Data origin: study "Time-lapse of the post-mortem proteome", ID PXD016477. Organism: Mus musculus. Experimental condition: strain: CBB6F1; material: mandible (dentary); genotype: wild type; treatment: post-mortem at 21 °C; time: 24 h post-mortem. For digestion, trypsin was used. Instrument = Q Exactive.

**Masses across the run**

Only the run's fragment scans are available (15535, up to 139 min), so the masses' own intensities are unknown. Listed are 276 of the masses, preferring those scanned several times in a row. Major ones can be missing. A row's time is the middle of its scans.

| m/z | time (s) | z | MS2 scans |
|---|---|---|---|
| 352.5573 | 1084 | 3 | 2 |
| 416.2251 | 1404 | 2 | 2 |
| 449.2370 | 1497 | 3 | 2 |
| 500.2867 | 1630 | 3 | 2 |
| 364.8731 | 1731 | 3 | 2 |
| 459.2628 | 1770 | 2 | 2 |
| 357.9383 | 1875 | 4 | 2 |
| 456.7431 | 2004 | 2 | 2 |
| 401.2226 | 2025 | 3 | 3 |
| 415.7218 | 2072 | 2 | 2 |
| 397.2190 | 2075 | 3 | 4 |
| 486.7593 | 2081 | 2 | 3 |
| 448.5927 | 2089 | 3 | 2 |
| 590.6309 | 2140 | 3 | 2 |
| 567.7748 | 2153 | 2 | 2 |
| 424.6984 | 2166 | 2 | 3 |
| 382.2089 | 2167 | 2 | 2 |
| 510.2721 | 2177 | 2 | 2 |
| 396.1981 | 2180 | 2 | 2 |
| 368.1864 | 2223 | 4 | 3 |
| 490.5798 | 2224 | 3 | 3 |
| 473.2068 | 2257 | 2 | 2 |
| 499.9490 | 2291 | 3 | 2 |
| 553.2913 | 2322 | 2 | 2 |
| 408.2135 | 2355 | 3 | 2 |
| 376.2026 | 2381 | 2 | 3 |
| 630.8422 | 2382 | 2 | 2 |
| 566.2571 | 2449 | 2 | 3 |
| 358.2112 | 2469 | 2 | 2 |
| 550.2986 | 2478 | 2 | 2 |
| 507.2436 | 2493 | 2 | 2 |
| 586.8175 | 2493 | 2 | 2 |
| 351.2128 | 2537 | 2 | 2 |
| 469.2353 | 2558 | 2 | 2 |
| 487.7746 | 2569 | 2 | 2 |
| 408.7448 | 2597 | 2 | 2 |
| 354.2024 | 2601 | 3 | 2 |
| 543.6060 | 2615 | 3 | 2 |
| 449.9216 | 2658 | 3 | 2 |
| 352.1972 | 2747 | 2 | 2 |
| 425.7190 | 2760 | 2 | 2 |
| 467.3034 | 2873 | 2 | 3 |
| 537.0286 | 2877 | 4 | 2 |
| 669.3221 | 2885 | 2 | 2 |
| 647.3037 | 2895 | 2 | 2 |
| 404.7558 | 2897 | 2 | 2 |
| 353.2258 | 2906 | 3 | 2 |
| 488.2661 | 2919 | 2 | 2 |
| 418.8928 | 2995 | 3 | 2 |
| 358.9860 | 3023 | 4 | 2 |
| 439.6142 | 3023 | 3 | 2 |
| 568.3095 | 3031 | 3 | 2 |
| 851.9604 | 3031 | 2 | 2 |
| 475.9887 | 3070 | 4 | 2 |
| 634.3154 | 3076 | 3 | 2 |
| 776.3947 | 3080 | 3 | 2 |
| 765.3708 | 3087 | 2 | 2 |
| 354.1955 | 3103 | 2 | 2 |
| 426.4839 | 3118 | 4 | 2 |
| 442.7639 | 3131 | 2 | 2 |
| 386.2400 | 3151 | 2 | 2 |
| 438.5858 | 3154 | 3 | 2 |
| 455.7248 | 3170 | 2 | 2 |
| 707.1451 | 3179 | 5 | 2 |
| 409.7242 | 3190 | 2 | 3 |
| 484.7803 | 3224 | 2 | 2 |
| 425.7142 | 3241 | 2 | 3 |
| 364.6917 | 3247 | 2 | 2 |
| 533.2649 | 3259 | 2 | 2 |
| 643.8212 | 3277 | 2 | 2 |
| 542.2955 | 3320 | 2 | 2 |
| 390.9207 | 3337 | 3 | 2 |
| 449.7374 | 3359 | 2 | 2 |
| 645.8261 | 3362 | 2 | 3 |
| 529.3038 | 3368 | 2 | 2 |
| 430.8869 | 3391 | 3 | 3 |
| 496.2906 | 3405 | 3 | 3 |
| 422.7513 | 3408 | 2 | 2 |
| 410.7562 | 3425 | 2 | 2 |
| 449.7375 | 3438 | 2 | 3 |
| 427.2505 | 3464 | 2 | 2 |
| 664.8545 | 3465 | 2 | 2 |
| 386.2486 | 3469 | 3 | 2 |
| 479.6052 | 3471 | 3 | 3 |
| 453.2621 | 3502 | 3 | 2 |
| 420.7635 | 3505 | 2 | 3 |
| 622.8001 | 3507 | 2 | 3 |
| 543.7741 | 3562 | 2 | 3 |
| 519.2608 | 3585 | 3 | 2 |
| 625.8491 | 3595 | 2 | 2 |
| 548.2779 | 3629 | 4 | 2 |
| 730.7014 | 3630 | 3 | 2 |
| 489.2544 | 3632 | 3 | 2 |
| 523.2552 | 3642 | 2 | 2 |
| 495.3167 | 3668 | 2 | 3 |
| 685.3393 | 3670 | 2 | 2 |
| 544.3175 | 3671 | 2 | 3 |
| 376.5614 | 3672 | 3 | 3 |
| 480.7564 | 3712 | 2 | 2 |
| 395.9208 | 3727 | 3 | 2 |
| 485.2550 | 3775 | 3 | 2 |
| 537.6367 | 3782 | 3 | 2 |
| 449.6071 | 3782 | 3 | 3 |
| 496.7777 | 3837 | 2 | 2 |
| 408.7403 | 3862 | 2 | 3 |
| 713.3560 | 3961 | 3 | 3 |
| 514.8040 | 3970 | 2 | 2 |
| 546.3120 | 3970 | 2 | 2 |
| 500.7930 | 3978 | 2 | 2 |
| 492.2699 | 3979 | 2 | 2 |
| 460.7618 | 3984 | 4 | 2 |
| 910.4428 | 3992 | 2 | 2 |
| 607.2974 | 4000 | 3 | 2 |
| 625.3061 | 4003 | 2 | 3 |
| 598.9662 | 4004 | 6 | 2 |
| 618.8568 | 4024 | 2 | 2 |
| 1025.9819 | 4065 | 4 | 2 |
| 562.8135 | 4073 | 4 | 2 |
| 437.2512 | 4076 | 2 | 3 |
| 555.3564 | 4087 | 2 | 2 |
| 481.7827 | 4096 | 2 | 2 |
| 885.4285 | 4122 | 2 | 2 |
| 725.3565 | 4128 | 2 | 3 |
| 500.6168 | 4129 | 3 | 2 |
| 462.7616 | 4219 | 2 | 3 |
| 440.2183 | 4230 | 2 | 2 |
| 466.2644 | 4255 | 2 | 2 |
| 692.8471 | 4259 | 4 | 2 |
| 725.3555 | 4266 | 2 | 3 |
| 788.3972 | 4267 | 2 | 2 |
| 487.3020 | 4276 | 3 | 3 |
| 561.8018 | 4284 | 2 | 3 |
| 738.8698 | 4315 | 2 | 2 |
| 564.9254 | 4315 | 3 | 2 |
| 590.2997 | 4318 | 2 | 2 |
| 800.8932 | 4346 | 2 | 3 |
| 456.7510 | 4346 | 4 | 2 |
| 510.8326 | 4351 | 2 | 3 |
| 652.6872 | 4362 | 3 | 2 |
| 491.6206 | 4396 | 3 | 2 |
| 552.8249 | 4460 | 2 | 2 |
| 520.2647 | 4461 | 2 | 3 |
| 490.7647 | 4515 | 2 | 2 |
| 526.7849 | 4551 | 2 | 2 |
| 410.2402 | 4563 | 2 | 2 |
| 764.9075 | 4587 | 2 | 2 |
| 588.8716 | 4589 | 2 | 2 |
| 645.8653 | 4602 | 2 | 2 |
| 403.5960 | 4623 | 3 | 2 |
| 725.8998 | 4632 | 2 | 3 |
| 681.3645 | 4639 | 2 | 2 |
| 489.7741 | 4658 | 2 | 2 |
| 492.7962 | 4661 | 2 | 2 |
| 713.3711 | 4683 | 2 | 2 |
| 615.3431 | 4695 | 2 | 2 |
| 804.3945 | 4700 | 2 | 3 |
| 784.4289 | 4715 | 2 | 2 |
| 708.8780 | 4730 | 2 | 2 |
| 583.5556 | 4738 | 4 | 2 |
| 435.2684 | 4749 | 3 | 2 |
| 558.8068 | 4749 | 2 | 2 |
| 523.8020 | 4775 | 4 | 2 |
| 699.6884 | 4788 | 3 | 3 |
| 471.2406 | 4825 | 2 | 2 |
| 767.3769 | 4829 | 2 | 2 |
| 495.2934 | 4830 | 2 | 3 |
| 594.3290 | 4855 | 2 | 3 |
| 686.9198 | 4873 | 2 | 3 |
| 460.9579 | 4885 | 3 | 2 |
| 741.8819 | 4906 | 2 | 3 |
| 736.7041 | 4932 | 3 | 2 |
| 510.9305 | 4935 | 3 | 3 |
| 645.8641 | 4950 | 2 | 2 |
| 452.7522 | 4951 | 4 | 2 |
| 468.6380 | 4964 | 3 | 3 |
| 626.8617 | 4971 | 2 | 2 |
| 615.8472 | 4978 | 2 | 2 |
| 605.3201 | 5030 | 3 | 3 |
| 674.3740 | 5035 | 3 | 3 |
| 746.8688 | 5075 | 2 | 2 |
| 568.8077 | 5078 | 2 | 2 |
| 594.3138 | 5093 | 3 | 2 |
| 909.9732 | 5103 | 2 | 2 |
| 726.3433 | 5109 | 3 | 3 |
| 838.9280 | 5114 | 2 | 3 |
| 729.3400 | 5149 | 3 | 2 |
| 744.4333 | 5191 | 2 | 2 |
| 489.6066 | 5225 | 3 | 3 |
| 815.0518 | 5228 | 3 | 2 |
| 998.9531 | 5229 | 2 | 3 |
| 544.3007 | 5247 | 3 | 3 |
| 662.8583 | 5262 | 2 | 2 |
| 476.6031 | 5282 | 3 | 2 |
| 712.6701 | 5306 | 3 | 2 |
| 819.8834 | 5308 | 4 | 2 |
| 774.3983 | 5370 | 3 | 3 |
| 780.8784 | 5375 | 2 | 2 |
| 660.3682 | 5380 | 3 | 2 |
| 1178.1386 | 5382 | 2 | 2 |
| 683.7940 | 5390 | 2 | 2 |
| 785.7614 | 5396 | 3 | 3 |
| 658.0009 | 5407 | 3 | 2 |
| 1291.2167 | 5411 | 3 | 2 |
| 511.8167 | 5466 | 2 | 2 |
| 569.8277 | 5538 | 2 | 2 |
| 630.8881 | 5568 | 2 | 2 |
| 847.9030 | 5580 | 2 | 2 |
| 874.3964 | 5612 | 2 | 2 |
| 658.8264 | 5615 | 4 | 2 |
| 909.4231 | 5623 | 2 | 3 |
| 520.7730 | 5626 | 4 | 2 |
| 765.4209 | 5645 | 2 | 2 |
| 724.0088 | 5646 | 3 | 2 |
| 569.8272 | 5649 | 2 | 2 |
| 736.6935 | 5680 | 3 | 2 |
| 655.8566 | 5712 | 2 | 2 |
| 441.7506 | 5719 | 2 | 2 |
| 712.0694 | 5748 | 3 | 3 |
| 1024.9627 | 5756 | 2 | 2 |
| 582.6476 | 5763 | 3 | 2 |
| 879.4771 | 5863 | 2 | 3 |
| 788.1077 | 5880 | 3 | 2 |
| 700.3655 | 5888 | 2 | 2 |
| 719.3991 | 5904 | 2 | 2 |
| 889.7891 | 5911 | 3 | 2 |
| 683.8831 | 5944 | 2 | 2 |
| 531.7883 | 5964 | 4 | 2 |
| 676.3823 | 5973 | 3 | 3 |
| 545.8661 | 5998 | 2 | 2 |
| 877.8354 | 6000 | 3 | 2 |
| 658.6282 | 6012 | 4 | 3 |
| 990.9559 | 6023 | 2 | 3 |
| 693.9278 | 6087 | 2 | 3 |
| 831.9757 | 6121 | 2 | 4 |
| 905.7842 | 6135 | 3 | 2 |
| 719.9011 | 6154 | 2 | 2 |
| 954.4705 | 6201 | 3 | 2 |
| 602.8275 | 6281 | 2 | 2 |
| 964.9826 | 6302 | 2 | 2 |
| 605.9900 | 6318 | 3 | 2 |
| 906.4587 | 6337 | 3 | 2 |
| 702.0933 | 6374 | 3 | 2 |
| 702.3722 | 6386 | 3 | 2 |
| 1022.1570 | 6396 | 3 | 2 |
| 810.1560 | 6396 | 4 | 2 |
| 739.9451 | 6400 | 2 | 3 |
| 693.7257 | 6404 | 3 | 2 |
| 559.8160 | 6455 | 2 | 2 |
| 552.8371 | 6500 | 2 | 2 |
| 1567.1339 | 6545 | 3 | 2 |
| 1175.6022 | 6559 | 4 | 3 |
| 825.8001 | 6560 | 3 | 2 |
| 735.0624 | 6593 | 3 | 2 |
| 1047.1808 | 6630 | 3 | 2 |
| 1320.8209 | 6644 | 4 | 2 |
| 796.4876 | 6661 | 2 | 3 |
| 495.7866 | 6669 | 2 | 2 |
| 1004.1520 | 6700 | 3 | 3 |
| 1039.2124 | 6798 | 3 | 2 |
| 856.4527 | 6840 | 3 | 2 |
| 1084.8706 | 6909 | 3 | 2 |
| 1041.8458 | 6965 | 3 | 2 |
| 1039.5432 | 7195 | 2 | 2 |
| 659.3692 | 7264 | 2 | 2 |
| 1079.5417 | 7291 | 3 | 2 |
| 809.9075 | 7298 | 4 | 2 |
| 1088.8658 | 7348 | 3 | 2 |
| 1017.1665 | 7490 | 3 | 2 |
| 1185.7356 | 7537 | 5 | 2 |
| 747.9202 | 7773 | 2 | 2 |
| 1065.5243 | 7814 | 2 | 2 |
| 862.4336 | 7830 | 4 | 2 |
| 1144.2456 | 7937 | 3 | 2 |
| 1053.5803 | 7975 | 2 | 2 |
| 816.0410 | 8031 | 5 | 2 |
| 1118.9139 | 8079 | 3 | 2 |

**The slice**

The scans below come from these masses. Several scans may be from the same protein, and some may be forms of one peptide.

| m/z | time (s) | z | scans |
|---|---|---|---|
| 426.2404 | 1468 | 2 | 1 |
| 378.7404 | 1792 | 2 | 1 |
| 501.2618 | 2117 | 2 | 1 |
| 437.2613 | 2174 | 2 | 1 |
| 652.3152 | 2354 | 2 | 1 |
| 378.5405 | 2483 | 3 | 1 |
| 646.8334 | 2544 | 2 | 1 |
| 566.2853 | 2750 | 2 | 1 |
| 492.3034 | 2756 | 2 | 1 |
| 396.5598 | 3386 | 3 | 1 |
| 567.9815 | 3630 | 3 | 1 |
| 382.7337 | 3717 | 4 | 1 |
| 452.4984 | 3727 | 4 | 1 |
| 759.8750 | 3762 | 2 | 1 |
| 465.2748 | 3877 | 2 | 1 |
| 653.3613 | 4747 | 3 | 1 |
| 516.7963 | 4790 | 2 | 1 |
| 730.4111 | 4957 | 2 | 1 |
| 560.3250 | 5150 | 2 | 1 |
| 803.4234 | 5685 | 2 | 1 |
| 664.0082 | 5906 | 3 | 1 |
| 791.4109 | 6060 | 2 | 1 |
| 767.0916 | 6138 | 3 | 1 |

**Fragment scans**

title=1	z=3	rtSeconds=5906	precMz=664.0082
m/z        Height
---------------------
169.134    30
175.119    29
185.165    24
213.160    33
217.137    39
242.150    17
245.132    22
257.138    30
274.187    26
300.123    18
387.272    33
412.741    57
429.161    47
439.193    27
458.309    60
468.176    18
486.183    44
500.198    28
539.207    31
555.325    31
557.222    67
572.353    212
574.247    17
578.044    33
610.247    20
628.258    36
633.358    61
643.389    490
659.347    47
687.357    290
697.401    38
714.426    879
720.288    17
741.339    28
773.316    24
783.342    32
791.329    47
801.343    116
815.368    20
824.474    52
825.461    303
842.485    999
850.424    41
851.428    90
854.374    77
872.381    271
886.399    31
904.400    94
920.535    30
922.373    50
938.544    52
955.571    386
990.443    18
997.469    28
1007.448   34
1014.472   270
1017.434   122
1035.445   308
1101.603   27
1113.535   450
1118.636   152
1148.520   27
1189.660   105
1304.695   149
Candidates, best first: {"LMAGPSEDAYLQAANALVR": 0.99}
Peak identities: y1 175.12 | int LV-CO 185.17 | int LV 213.16 | a2 217.14 | int LQ 242.15 | b2 245.13 | y2 274.19 | y3 387.27 | int PSED 429.16 | y4 458.31 | int PSEDA 500.20 | y5-NH3 555.33 | y5 572.35 | y6 643.39 | y7-NH3 697.40 | y7 714.43 | b8-H2O 783.34 | b8 801.34 | y8-NH3 825.46 | y8 842.49 | b9-H2O 854.37 | b9 872.38 | y9-NH3 938.54 | y9 955.57 | a10 1007.45 | b10-H2O 1017.43 | b10 1035.45 | y10-NH3 1101.60 | y10 1118.64 | b11 1148.52 | y11 1189.66 | y12 1304.70

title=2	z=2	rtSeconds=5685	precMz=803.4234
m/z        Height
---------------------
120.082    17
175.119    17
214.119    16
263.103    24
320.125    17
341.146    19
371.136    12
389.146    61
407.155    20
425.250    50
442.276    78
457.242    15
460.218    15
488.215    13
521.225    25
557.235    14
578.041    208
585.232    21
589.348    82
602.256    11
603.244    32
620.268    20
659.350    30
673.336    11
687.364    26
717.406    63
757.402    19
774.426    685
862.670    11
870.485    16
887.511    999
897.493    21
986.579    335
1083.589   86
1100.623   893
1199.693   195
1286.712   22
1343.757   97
Candidates, best first: {"FDGSVNVLGQFPAVR": 0.99}
Peak identities: imm. F 120.08 | y1 175.12 | int VN 214.12 | b2 263.10 | b3 320.13 | b4-H2O 389.15 | b4 407.16 | y4-NH3 425.25 | y4 442.28 | b5-H2O 488.22 | y5 589.35 | b6-H2O 602.26 | b6-NH3 603.24 | b6 620.27 | y6 717.41 | y7-NH3 757.40 | y7 774.43 | y8-NH3 870.49 | y8 887.51 | y9 986.58 | y10-NH3 1083.59 | y10 1100.62 | y11 1199.69 | y12 1286.71

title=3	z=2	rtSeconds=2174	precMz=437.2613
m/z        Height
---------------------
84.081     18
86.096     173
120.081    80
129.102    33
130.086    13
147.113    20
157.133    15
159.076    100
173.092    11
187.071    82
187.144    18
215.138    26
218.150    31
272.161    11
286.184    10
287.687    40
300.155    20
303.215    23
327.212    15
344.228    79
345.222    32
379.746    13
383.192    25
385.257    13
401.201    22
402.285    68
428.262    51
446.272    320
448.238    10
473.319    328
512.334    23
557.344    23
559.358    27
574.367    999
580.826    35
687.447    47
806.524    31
Candidates, best first: {"DAITAVRK": 0.99}
Peak identities: imm. K-NH3 84.08 | imm. L/I 86.10 | y1-H2O 129.10 | y1-NH3 130.09 | y1 147.11 | a2 159.08 | int TA 173.09 | b2 187.07 | int IT-CO 187.14 | int IT 215.14 | a3 272.16 | y2-NH3 286.18 | y5^2 287.69 | b3 300.16 | y2 303.22 | int AVR 327.21 | y6^2 344.23 | y7^2 379.75 | b4-H2O 383.19 | y3-NH3 385.26 | b4 401.20 | y3 402.29 | parent-H2O^2 428.26 | y4 473.32 | y5-NH3 557.34 | y5 574.37 | y6 687.45

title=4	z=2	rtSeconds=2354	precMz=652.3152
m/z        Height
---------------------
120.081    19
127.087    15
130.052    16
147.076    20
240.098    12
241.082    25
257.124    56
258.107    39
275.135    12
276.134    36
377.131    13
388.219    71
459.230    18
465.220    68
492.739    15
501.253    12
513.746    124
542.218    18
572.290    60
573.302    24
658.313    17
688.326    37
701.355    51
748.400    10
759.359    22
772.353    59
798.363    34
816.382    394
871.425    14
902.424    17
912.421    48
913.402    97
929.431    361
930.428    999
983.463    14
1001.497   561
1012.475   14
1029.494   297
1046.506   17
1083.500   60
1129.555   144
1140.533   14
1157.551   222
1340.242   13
Candidates, best first: {"SAGSRIEDNVQQ": 0.99}
Peak identities: y1-NH3 130.05 | y1 147.08 | y2-H2O 257.12 | y2-NH3 258.11 | y2 275.14 | b5 459.23 | y8-NH3^2 492.74 | y8^2 501.25 | b7 701.36 | b8 816.38 | b9-H2O 912.42 | b9-NH3 913.40 | b9 930.43 | y8 1001.50 | b10-NH3 1012.48 | b10 1029.49 | a11 1129.56 | b11-NH3 1140.53 | b11 1157.55

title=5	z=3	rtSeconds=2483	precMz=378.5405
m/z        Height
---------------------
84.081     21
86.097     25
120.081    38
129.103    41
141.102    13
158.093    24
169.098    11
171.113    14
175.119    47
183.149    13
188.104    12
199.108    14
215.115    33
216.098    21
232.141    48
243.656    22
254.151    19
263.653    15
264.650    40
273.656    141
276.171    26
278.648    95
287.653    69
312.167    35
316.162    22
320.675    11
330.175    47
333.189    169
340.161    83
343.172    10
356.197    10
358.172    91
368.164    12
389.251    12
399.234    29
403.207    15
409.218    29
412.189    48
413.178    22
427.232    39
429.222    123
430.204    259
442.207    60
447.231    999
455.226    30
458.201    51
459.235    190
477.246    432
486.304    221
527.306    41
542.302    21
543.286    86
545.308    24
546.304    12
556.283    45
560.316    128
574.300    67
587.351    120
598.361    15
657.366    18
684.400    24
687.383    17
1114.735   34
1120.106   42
Candidates, best first: {"FKGGSPLNTGR": 0.98}
Peak identities: imm. K-NH3 84.08 | imm. L/I 86.10 | imm. F 120.08 | y1-NH3 158.09 | y1 175.12 | int NT-CO 188.10 | y2-NH3 215.12 | int NT 216.10 | y2 232.14 | b2 276.17 | b6-H2O^2 278.65 | b6^2 287.65 | y6-NH3^2 320.68 | int KGGS 330.18 | b3 333.19 | y4-H2O 429.22 | y4-NH3 430.20 | y4 447.23 | b5-H2O 459.24 | b5 477.25 | y5-H2O 542.30 | y5-NH3 543.29 | a6 546.30 | b6-H2O 556.28 | y5 560.32 | b6 574.30 | y6 657.37 | b7 687.38

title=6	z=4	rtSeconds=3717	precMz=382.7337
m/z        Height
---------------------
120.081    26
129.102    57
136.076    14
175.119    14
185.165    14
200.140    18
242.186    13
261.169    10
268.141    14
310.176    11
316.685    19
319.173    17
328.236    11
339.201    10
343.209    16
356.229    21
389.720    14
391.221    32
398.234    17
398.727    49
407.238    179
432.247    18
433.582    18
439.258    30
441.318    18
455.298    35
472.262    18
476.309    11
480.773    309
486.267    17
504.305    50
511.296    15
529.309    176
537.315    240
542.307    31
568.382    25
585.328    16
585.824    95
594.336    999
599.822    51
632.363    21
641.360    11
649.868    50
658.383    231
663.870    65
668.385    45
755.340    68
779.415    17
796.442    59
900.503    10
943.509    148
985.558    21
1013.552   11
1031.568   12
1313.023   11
Candidates, best first: {"VLKNIFQRPLGSR": 0.99}
Peak identities: imm. F 120.08 | y1 175.12 | a2 185.17 | int LK 242.19 | y3 319.17 | y6^2 343.21 | int LKN 356.23 | y7-H2O^2 398.23 | y7-NH3^2 398.73 | y7^2 407.24 | y11^3 439.26 | b4 455.30 | y8-NH3^2 472.26 | y8^2 480.77 | y5-H2O 511.30 | y5 529.31 | y9^2 537.32 | b5 568.38 | y10-H2O^2 585.33 | y10-NH3^2 585.82 | y10^2 594.34 | y11-NH3^2 649.87 | y11^2 658.38 | y6-NH3 668.39 | y7-NH3 796.44 | y8-NH3 943.51

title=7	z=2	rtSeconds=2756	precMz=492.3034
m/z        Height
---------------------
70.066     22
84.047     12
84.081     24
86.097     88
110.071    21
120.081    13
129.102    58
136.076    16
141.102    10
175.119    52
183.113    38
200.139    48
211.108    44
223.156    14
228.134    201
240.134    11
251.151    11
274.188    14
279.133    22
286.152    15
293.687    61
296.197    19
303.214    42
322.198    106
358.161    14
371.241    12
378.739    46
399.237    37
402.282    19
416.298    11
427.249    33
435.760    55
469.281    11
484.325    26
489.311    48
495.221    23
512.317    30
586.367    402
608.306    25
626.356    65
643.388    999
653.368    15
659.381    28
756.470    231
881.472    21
Candidates, best first: {"LNIGPSKVR": 0.99}
Peak identities: imm. P 70.07 | imm. K-NH3 84.08 | imm. L/I 86.10 | y1 175.12 | a2 200.14 | b2-NH3 211.11 | b2 228.13 | y2 274.19 | y5^2 293.69 | y6^2 322.20 | y7^2 378.74 | y3 402.28 | y8-NH3^2 427.25 | y8^2 435.76 | y4 489.31 | y5 586.37 | y6-NH3 626.36 | y6 643.39 | y7 756.47

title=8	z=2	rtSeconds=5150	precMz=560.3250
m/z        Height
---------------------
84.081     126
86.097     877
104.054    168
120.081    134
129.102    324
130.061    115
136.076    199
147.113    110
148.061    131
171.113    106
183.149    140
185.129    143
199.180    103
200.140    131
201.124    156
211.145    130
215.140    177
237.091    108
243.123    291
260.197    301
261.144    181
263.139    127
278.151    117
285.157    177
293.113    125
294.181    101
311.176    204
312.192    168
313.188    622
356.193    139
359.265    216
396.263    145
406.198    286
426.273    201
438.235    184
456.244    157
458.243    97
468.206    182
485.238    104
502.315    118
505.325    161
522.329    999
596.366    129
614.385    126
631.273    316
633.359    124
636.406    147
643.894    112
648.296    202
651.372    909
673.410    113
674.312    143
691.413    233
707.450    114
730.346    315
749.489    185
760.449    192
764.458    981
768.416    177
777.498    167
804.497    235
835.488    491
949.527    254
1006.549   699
Candidates, best first: {"IGNALEYVLK": 0.99}
Peak identities: imm. K-NH3 84.08 | imm. L/I 86.10 | y1-H2O 129.10 | imm. Y 136.08 | y1 147.11 | b2 171.11 | int AL 185.13 | y2 260.20 | int YV 263.14 | b3 285.16 | int EY 293.11 | b4 356.19 | y3 359.27 | int LEY 406.20 | y4 522.33 | y5-H2O 633.36 | y5 651.37 | y6 764.46 | y7 835.49 | y8 949.53 | y9 1006.55

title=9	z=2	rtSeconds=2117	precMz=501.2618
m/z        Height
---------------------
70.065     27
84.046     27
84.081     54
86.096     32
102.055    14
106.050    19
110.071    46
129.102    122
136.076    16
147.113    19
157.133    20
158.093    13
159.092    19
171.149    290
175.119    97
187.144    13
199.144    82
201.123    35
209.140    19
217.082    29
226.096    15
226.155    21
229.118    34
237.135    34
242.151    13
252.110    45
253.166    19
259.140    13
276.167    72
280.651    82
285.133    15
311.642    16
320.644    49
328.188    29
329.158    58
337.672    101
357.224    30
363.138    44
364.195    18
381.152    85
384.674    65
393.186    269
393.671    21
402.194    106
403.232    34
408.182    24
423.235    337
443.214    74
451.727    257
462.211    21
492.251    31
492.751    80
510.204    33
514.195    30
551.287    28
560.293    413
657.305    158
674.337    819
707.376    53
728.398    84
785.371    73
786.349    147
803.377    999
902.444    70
Candidates, best first: {"VVENHFTR": 0.99}
Peak identities: imm. E 102.06 | imm. H 110.07 | y1-NH3 158.09 | a2 171.15 | y1 175.12 | b2 199.14 | int VE-CO 201.12 | int VE 229.12 | int NH 252.11 | y2-NH3 259.14 | y2 276.17 | y4^2 280.65 | int HF 285.13 | b3 328.19 | y5-NH3^2 329.16 | y5^2 337.67 | int ENH-H2O 363.14 | int ENH 381.15 | y6-H2O^2 393.19 | y6^2 402.19 | y3 423.24 | y7-NH3^2 443.21 | y7^2 451.73 | parent-H2O^2 492.25 | parent-NH3^2 492.75 | y4 560.29 | y5-NH3 657.31 | y5 674.34 | y6-H2O 785.37 | y6-NH3 786.35 | y6 803.38 | y7 902.44

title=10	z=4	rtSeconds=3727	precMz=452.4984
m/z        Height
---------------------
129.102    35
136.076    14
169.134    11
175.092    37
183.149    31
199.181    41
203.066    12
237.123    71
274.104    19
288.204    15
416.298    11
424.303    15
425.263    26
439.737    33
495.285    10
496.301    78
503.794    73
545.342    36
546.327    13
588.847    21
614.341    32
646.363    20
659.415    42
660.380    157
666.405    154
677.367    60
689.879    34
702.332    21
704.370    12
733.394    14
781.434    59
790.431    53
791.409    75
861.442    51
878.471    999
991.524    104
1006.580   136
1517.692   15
Candidates, best first: {"LIDSSDAVKPDGIAHIR": 0.99}
Peak identities: a2 199.18 | int DS 203.07 | int SDA 274.10 | y2 288.20 | y3 425.26 | y9-NH3^2 495.29 | y4 496.30 | y9^2 503.79 | y11^2 588.85 | y12^2 646.36 | y6 666.41 | y13^2 689.88 | b7 702.33 | y14^2 733.39 | y7 781.43 | y9 1006.58

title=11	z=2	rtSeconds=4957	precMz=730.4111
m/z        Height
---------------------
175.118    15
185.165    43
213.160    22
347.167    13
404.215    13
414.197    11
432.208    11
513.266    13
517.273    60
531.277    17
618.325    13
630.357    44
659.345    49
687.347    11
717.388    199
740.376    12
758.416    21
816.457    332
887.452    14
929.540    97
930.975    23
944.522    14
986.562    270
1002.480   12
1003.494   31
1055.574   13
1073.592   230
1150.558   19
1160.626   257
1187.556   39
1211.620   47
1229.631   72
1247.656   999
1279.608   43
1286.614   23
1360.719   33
Candidates, best first: {"VISSSGIVSLGIGDR": 0.99}
Peak identities: y1 175.12 | a2 185.17 | b2 213.16 | y3 347.17 | b6-H2O 513.27 | y5 517.27 | b6 531.28 | y6 630.36 | y7 717.39 | y8 816.46 | y9 929.54 | y10 986.56 | y11-H2O 1055.57 | y11 1073.59 | y12 1160.63 | y13 1247.66

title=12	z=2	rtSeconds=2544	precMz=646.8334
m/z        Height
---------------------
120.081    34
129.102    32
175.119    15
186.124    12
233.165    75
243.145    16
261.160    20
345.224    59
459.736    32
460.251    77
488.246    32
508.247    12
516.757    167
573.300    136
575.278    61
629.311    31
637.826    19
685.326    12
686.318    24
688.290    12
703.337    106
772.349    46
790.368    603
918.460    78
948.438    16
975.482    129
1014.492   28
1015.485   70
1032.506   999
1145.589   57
Candidates, best first: {"FLGGKSQDDVAR": 0.99}
Peak identities: imm. F 120.08 | y1 175.12 | int GK 186.12 | a2 233.17 | int GGK 243.15 | b2 261.16 | y3 345.22 | y8^2 459.74 | y4 460.25 | y9^2 488.25 | y10-NH3^2 508.25 | y10^2 516.76 | y11^2 573.30 | y5 575.28 | parent-H2O^2 637.83 | y6-H2O 685.33 | y6 703.34 | y7 790.37 | y8 918.46 | b9 948.44 | y9 975.48 | y10-H2O 1014.49 | y10-NH3 1015.49 | y10 1032.51 | y11 1145.59

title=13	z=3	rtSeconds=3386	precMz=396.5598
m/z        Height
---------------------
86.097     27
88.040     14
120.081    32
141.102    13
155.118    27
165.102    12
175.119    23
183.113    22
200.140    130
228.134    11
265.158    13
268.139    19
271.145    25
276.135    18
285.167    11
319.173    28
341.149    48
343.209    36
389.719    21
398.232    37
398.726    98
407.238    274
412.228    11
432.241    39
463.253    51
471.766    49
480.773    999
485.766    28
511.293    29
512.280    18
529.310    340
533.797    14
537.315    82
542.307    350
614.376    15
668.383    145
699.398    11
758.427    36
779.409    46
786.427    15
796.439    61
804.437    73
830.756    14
Compared with scan 6, the neutral mass is about 340.25 Da lighter. The peaks in common include that scan's y1, y3, y5, y6^2, y7^2, y8^2 and y9^2. Moved by the same mass: scan 6's b5 to 228.13 (b2 here).
Candidates, best first: {"NIFQRPLGSR": 0.99}
Peak identities: imm. L/I 86.10 | imm. F 120.08 | y1 175.12 | a2 200.14 | b2 228.13 | y5^2 265.16 | int FQ 276.14 | int QR 285.17 | y3 319.17 | y6^2 343.21 | y7-H2O^2 398.23 | y7-NH3^2 398.73 | y7^2 407.24 | y8-H2O^2 471.77 | y8^2 480.77 | y5-NH3 512.28 | y5 529.31 | y9^2 537.32 | y6-NH3 668.38 | y7-NH3 796.44

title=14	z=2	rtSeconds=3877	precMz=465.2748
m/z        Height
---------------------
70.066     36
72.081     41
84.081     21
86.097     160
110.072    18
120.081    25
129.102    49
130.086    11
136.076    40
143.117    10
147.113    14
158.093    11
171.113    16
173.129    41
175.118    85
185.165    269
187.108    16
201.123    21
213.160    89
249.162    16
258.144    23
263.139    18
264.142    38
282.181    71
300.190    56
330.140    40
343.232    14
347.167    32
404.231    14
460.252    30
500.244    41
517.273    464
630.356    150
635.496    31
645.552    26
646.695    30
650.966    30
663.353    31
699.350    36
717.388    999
Against scan 11, the neutral mass is about 530.27 Da lighter. Recurring here: that scan's y1, y3, y5, y6 and y7.
Candidates, best first: {"IVSLGIGDR": 0.99}
Peak identities: imm. V 72.08 | imm. L/I 86.10 | int LG-CO 143.12 | y1-NH3 158.09 | int LG 171.11 | int SL-CO 173.13 | y1 175.12 | a2 185.17 | int VS 187.11 | int SL 201.12 | b2 213.16 | int SLG 258.14 | b3-H2O 282.18 | b3 300.19 | y3-NH3 330.14 | y3 347.17 | y4 460.25 | y5-NH3 500.24 | y5 517.27 | y6 630.36 | y7 717.39

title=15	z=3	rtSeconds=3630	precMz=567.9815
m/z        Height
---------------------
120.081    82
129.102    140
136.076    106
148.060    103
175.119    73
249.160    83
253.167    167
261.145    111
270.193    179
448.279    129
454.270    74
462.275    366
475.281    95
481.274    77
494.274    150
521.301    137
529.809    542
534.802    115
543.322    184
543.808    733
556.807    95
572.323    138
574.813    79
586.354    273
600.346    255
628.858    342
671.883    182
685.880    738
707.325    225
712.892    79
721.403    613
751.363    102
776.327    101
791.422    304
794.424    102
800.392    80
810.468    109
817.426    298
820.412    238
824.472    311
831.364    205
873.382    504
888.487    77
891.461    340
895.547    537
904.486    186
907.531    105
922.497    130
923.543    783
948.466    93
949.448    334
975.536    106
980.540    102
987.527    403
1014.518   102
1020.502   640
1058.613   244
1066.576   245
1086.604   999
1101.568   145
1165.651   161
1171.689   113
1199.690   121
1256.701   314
Candidates, best first: {"LRPKGGSQVYIGNALE": 0.99}
Peak identities: imm. Y 136.08 | y1 148.06 | b3-H2O^2 175.12 | b2-NH3 253.17 | y2 261.15 | b2 270.19 | b9^2 462.28 | b10-H2O^2 534.80 | b10^2 543.81 | b11^2 600.35 | b12^2 628.86 | b13^2 685.88 | b14-NH3^2 712.89 | b14^2 721.40 | b8 824.47 | a9 895.55 | b9 923.54 | a10 1058.61 | b10 1086.60 | a11 1171.69 | b11 1199.69 | b12 1256.70

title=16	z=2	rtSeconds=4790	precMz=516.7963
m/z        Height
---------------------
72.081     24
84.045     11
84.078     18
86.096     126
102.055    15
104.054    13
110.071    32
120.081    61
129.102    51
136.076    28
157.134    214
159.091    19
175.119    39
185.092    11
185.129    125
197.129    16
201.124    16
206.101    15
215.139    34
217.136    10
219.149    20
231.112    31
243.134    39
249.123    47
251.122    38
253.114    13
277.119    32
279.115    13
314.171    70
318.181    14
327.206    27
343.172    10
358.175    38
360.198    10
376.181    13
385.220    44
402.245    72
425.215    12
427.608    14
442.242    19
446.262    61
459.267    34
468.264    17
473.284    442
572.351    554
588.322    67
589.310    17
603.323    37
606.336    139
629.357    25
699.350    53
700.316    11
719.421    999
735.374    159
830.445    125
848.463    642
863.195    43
Candidates, best first: {"ALEFVARNL": 0.99}
Peak identities: imm. V 72.08 | imm. E-H2O 84.05 | imm. L/I 86.10 | imm. E 102.06 | imm. F 120.08 | a2 157.13 | b2 185.13 | int LE-CO 215.14 | int LE 243.13 | int EF-CO 249.12 | int EF 277.12 | b3 314.17 | int FVA 318.18 | y3-NH3 385.22 | y3 402.25 | b8-H2O^2 442.24 | y4 473.28 | y5 572.35 | y6 719.42 | y7-H2O 830.45 | y7 848.46

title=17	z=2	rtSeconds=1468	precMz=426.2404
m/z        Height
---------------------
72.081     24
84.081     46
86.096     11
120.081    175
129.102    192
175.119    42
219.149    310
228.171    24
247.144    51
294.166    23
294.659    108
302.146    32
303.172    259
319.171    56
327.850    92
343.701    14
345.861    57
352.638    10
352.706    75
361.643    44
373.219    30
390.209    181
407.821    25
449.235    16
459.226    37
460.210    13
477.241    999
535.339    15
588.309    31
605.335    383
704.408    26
Candidates, best first: {"FVKSAGSR": 0.99}
Peak identities: imm. V 72.08 | imm. K-NH3 84.08 | imm. F 120.08 | y1 175.12 | a2 219.15 | int VK 228.17 | b2 247.14 | y6-H2O^2 294.17 | y6-NH3^2 294.66 | y3-NH3 302.15 | y6^2 303.17 | y3 319.17 | y7-H2O^2 343.70 | y7^2 352.71 | y4 390.21 | y5-H2O 459.23 | y5 477.24 | y6-NH3 588.31 | y6 605.34 | y7 704.41

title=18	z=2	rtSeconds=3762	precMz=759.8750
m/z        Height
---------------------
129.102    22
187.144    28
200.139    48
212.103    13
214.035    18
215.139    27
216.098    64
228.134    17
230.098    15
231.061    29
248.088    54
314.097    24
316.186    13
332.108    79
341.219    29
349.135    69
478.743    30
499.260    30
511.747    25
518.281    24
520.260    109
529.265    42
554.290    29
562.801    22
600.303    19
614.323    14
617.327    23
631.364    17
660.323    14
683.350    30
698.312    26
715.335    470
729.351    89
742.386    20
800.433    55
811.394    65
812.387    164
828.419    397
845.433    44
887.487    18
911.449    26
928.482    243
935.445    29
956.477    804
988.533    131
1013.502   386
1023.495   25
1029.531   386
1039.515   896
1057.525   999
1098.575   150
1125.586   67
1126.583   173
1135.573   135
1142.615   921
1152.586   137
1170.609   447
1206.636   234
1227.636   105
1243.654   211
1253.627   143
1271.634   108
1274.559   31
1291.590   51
Candidates, best first: {"NIDRTDLQTITND": 0.99}
Peak identities: int TI-CO 187.14 | a2 200.14 | int TI 215.14 | int TN 216.10 | b2 228.13 | y2-NH3 231.06 | y2 248.09 | int TIT 316.19 | y3-NH3 332.11 | y3 349.14 | b8^2 478.74 | b4 499.26 | b9-H2O^2 520.26 | b9^2 529.27 | b5 600.30 | b6-NH3 698.31 | b6 715.34 | b7-NH3 811.39 | b7 828.42 | a8 928.48 | b8 956.48 | a9 1029.53 | b9-H2O 1039.52 | b9 1057.53 | a10 1142.62 | b10-H2O 1152.59 | b10 1170.61

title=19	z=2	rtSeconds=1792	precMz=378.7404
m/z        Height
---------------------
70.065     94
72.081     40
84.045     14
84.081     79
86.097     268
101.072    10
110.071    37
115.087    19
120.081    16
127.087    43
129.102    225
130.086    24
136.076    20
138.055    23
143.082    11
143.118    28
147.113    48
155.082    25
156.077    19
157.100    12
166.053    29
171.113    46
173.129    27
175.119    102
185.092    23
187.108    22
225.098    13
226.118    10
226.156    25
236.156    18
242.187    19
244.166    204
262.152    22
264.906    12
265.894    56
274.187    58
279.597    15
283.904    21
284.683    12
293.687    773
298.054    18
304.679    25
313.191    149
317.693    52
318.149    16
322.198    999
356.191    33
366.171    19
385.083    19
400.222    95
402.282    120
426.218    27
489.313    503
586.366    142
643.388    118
Relative to scan 7, the neutral mass is about 227.13 Da lighter. The peaks in common include that scan's y1, y2, y3, y4, y5, y5^2, y6 and y6^2.
Candidates, best first: {"IGPSKVR": 0.99}
Peak identities: imm. P 70.07 | imm. V 72.08 | imm. K-NH3 84.08 | imm. L/I 86.10 | int GP-CO 127.09 | a2 143.12 | int GP 155.08 | b2 171.11 | y1 175.12 | int PS 185.09 | y4-H2O^2 236.16 | y2 274.19 | y5-H2O^2 284.68 | y5^2 293.69 | y6-H2O^2 313.19 | y6^2 322.20 | y3 402.28 | y4 489.31 | y5 586.37 | y6 643.39

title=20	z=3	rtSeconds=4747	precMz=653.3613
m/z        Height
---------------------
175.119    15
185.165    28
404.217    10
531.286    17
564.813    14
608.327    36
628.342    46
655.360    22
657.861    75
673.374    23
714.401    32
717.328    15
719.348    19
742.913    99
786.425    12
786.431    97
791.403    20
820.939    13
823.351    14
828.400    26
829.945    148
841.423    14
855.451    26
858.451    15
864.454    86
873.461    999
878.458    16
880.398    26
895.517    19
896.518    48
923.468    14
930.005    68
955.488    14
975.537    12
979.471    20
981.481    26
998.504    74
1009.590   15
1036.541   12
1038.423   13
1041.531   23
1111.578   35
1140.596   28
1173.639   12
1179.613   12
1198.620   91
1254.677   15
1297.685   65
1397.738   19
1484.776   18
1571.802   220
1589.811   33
Candidates, best first: {"VISSSGIVSLGIGDRNIDR": 0.99}
Peak identities: y1 175.12 | a2 185.17 | y10^2 564.81 | y11^2 608.33 | y5-H2O 655.36 | y12^2 657.86 | y5 673.37 | y13^2 714.40 | y14^2 742.91 | y15^2 786.43 | y16-H2O^2 820.94 | y7-NH3 828.40 | y16^2 829.95 | y17-H2O^2 864.45 | y17^2 873.46 | y18^2 930.01 | y9-NH3 998.50 | y10-NH3 1111.58 | y11-NH3 1198.62 | y12-NH3 1297.69

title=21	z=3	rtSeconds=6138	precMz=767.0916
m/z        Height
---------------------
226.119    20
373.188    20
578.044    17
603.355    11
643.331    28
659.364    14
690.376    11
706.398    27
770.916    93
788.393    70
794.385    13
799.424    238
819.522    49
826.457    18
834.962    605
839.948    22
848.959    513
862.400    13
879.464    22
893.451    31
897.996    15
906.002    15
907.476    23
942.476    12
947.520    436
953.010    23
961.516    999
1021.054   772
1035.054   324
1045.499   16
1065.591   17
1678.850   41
Candidates, best first: {"NIFQRPLGSRIEEGVPQFLV": 0.90}
Peak identities: int PQ 226.12 | int PQF 373.19 | y5 603.36 | b5 659.36 | b12^2 706.40 | b13^2 770.92 | b14^2 799.42 | b15-H2O^2 839.95 | b15^2 848.96 | b17-NH3^2 953.01 | b17^2 961.52 | b18^2 1035.05

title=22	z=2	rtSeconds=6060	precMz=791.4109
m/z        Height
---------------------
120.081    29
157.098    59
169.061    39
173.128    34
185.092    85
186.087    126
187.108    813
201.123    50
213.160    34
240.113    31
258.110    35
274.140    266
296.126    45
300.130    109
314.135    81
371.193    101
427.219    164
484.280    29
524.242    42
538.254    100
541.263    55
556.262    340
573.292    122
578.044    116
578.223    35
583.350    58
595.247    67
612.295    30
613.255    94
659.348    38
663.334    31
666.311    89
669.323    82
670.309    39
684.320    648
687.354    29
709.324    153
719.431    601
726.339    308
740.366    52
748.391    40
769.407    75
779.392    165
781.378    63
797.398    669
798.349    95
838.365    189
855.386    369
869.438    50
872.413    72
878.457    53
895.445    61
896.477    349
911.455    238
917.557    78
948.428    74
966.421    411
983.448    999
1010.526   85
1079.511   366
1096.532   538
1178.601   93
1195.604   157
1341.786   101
Candidates, best first: {"NANPSELEQIVLSPA": 0.99}
Peak identities: int PS-CO 157.10 | b2-NH3 169.06 | int LS-CO 173.13 | int PS 185.09 | b2 186.09 | y2 187.11 | int LS 201.12 | int IV 213.16 | int EQ 258.11 | y3 274.14 | int PSE-H2O 296.13 | b3 300.13 | int PSE 314.14 | int LEQ 371.19 | int PSEL 427.22 | int LEQI 484.28 | int PSELE 556.26 | b6-H2O 595.25 | b6 613.26 | int PSELEQ 684.32 | b7-NH3 709.32 | b7 726.34 | b8-NH3 838.37 | b8 855.39 | b9-NH3 966.42 | b9 983.45 | b10-NH3 1079.51 | b10 1096.53 | b11 1195.60

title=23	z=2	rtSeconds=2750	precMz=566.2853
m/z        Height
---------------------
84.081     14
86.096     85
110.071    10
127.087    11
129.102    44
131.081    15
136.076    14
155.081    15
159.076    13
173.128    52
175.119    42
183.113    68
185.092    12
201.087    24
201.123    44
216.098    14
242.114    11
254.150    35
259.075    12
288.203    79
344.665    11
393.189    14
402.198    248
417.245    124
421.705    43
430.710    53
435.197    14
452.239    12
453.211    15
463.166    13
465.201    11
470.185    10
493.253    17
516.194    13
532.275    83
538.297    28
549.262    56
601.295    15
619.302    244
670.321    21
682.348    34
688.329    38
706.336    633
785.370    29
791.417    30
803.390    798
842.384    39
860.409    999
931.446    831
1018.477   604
Candidates, best first: {"ISAGPSSDEIR": 0.99}
Peak identities: imm. L/I 86.10 | int GP-CO 127.09 | int SA-CO 131.08 | int GP 155.08 | int SA 159.08 | a2 173.13 | y1 175.12 | b2-H2O 183.11 | int PS 185.09 | b2 201.12 | int SAG 216.10 | int GPS 242.11 | b3-H2O 254.15 | y2 288.20 | y6-H2O^2 344.67 | y7-H2O^2 393.19 | y7^2 402.20 | y3 417.25 | y8-H2O^2 421.71 | y8^2 430.71 | int PSSDE 516.19 | y4 532.28 | y5-H2O 601.30 | y5 619.30 | y6-H2O 688.33 | y6 706.34 | y7-H2O 785.37 | y7 803.39 | y8 860.41 | y9 931.45 | y10 1018.48

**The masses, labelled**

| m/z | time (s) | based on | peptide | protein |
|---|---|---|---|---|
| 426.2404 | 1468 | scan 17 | FVKSAGSR | Col6a3 |
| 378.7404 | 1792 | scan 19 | IGPSKVR | Col6a3 |
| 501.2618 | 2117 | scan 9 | VVENHFTR | Col6a3 |
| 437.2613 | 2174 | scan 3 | DAITAVRK | Col6a3 |
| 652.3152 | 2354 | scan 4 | SAGSRIEDNVQQ | Col6a3 |
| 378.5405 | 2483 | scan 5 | FKGGSPLNTGR | Col6a3 |
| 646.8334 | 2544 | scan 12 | FLGGKSQDDVAR | Col6a3 |
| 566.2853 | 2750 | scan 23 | ISAGPSSDEIR | Col6a3 |
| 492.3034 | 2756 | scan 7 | LNIGPSKVR | Col6a3 |
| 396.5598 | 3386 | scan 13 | NIFQRPLGSR | Col6a3 |
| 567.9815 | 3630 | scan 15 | LRPKGGSQVYIGNALE | Col6a3 |
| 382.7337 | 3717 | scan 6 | VLKNIFQRPLGSR | Col6a3 |
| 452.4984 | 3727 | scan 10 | LIDSSDAVKPDGIAHIR | Col6a3 |
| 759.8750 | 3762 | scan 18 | NIDRTDLQTITND | Col6a3 |
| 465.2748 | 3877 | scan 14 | IVSLGIGDR | Col6a3 |
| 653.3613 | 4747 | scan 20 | VISSSGIVSLGIGDRNIDR | Col6a3 |
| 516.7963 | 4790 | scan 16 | ALEFVARNL | Col6a3 |
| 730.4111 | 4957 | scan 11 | VISSSGIVSLGIGDR | Col6a3 |
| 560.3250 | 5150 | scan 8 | IGNALEYVLK | Col6a3 |
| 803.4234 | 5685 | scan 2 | FDGSVNVLGQFPAVR | Col6a3 |
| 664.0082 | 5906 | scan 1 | LMAGPSEDAYLQAANALVR | Col6a3 |
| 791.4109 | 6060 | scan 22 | NANPSELEQIVLSPA | Col6a3 |
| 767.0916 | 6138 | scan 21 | NIFQRPLGSRIEEGVPQFLV | Col6a3 |

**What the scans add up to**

- Scans 1, 2, 3, 4, 5, 6, 7, 8, 9, 10, 11, 12, 13, 14, 15, 16, 17, 18, 19, 20, 21, 22 and 23: 23 peptides of Collagen alpha-3(VI) chain (Col6a3, E9PWQ3). These scans cover residues 328-335, 352-362, 506-513, 749-767, 841-855, 930-941, 976-990, 1299-1338, 1437-1453, 1463-1471, 1505-1532, 1544-1555 and 1559-1586 of its 3284 residues.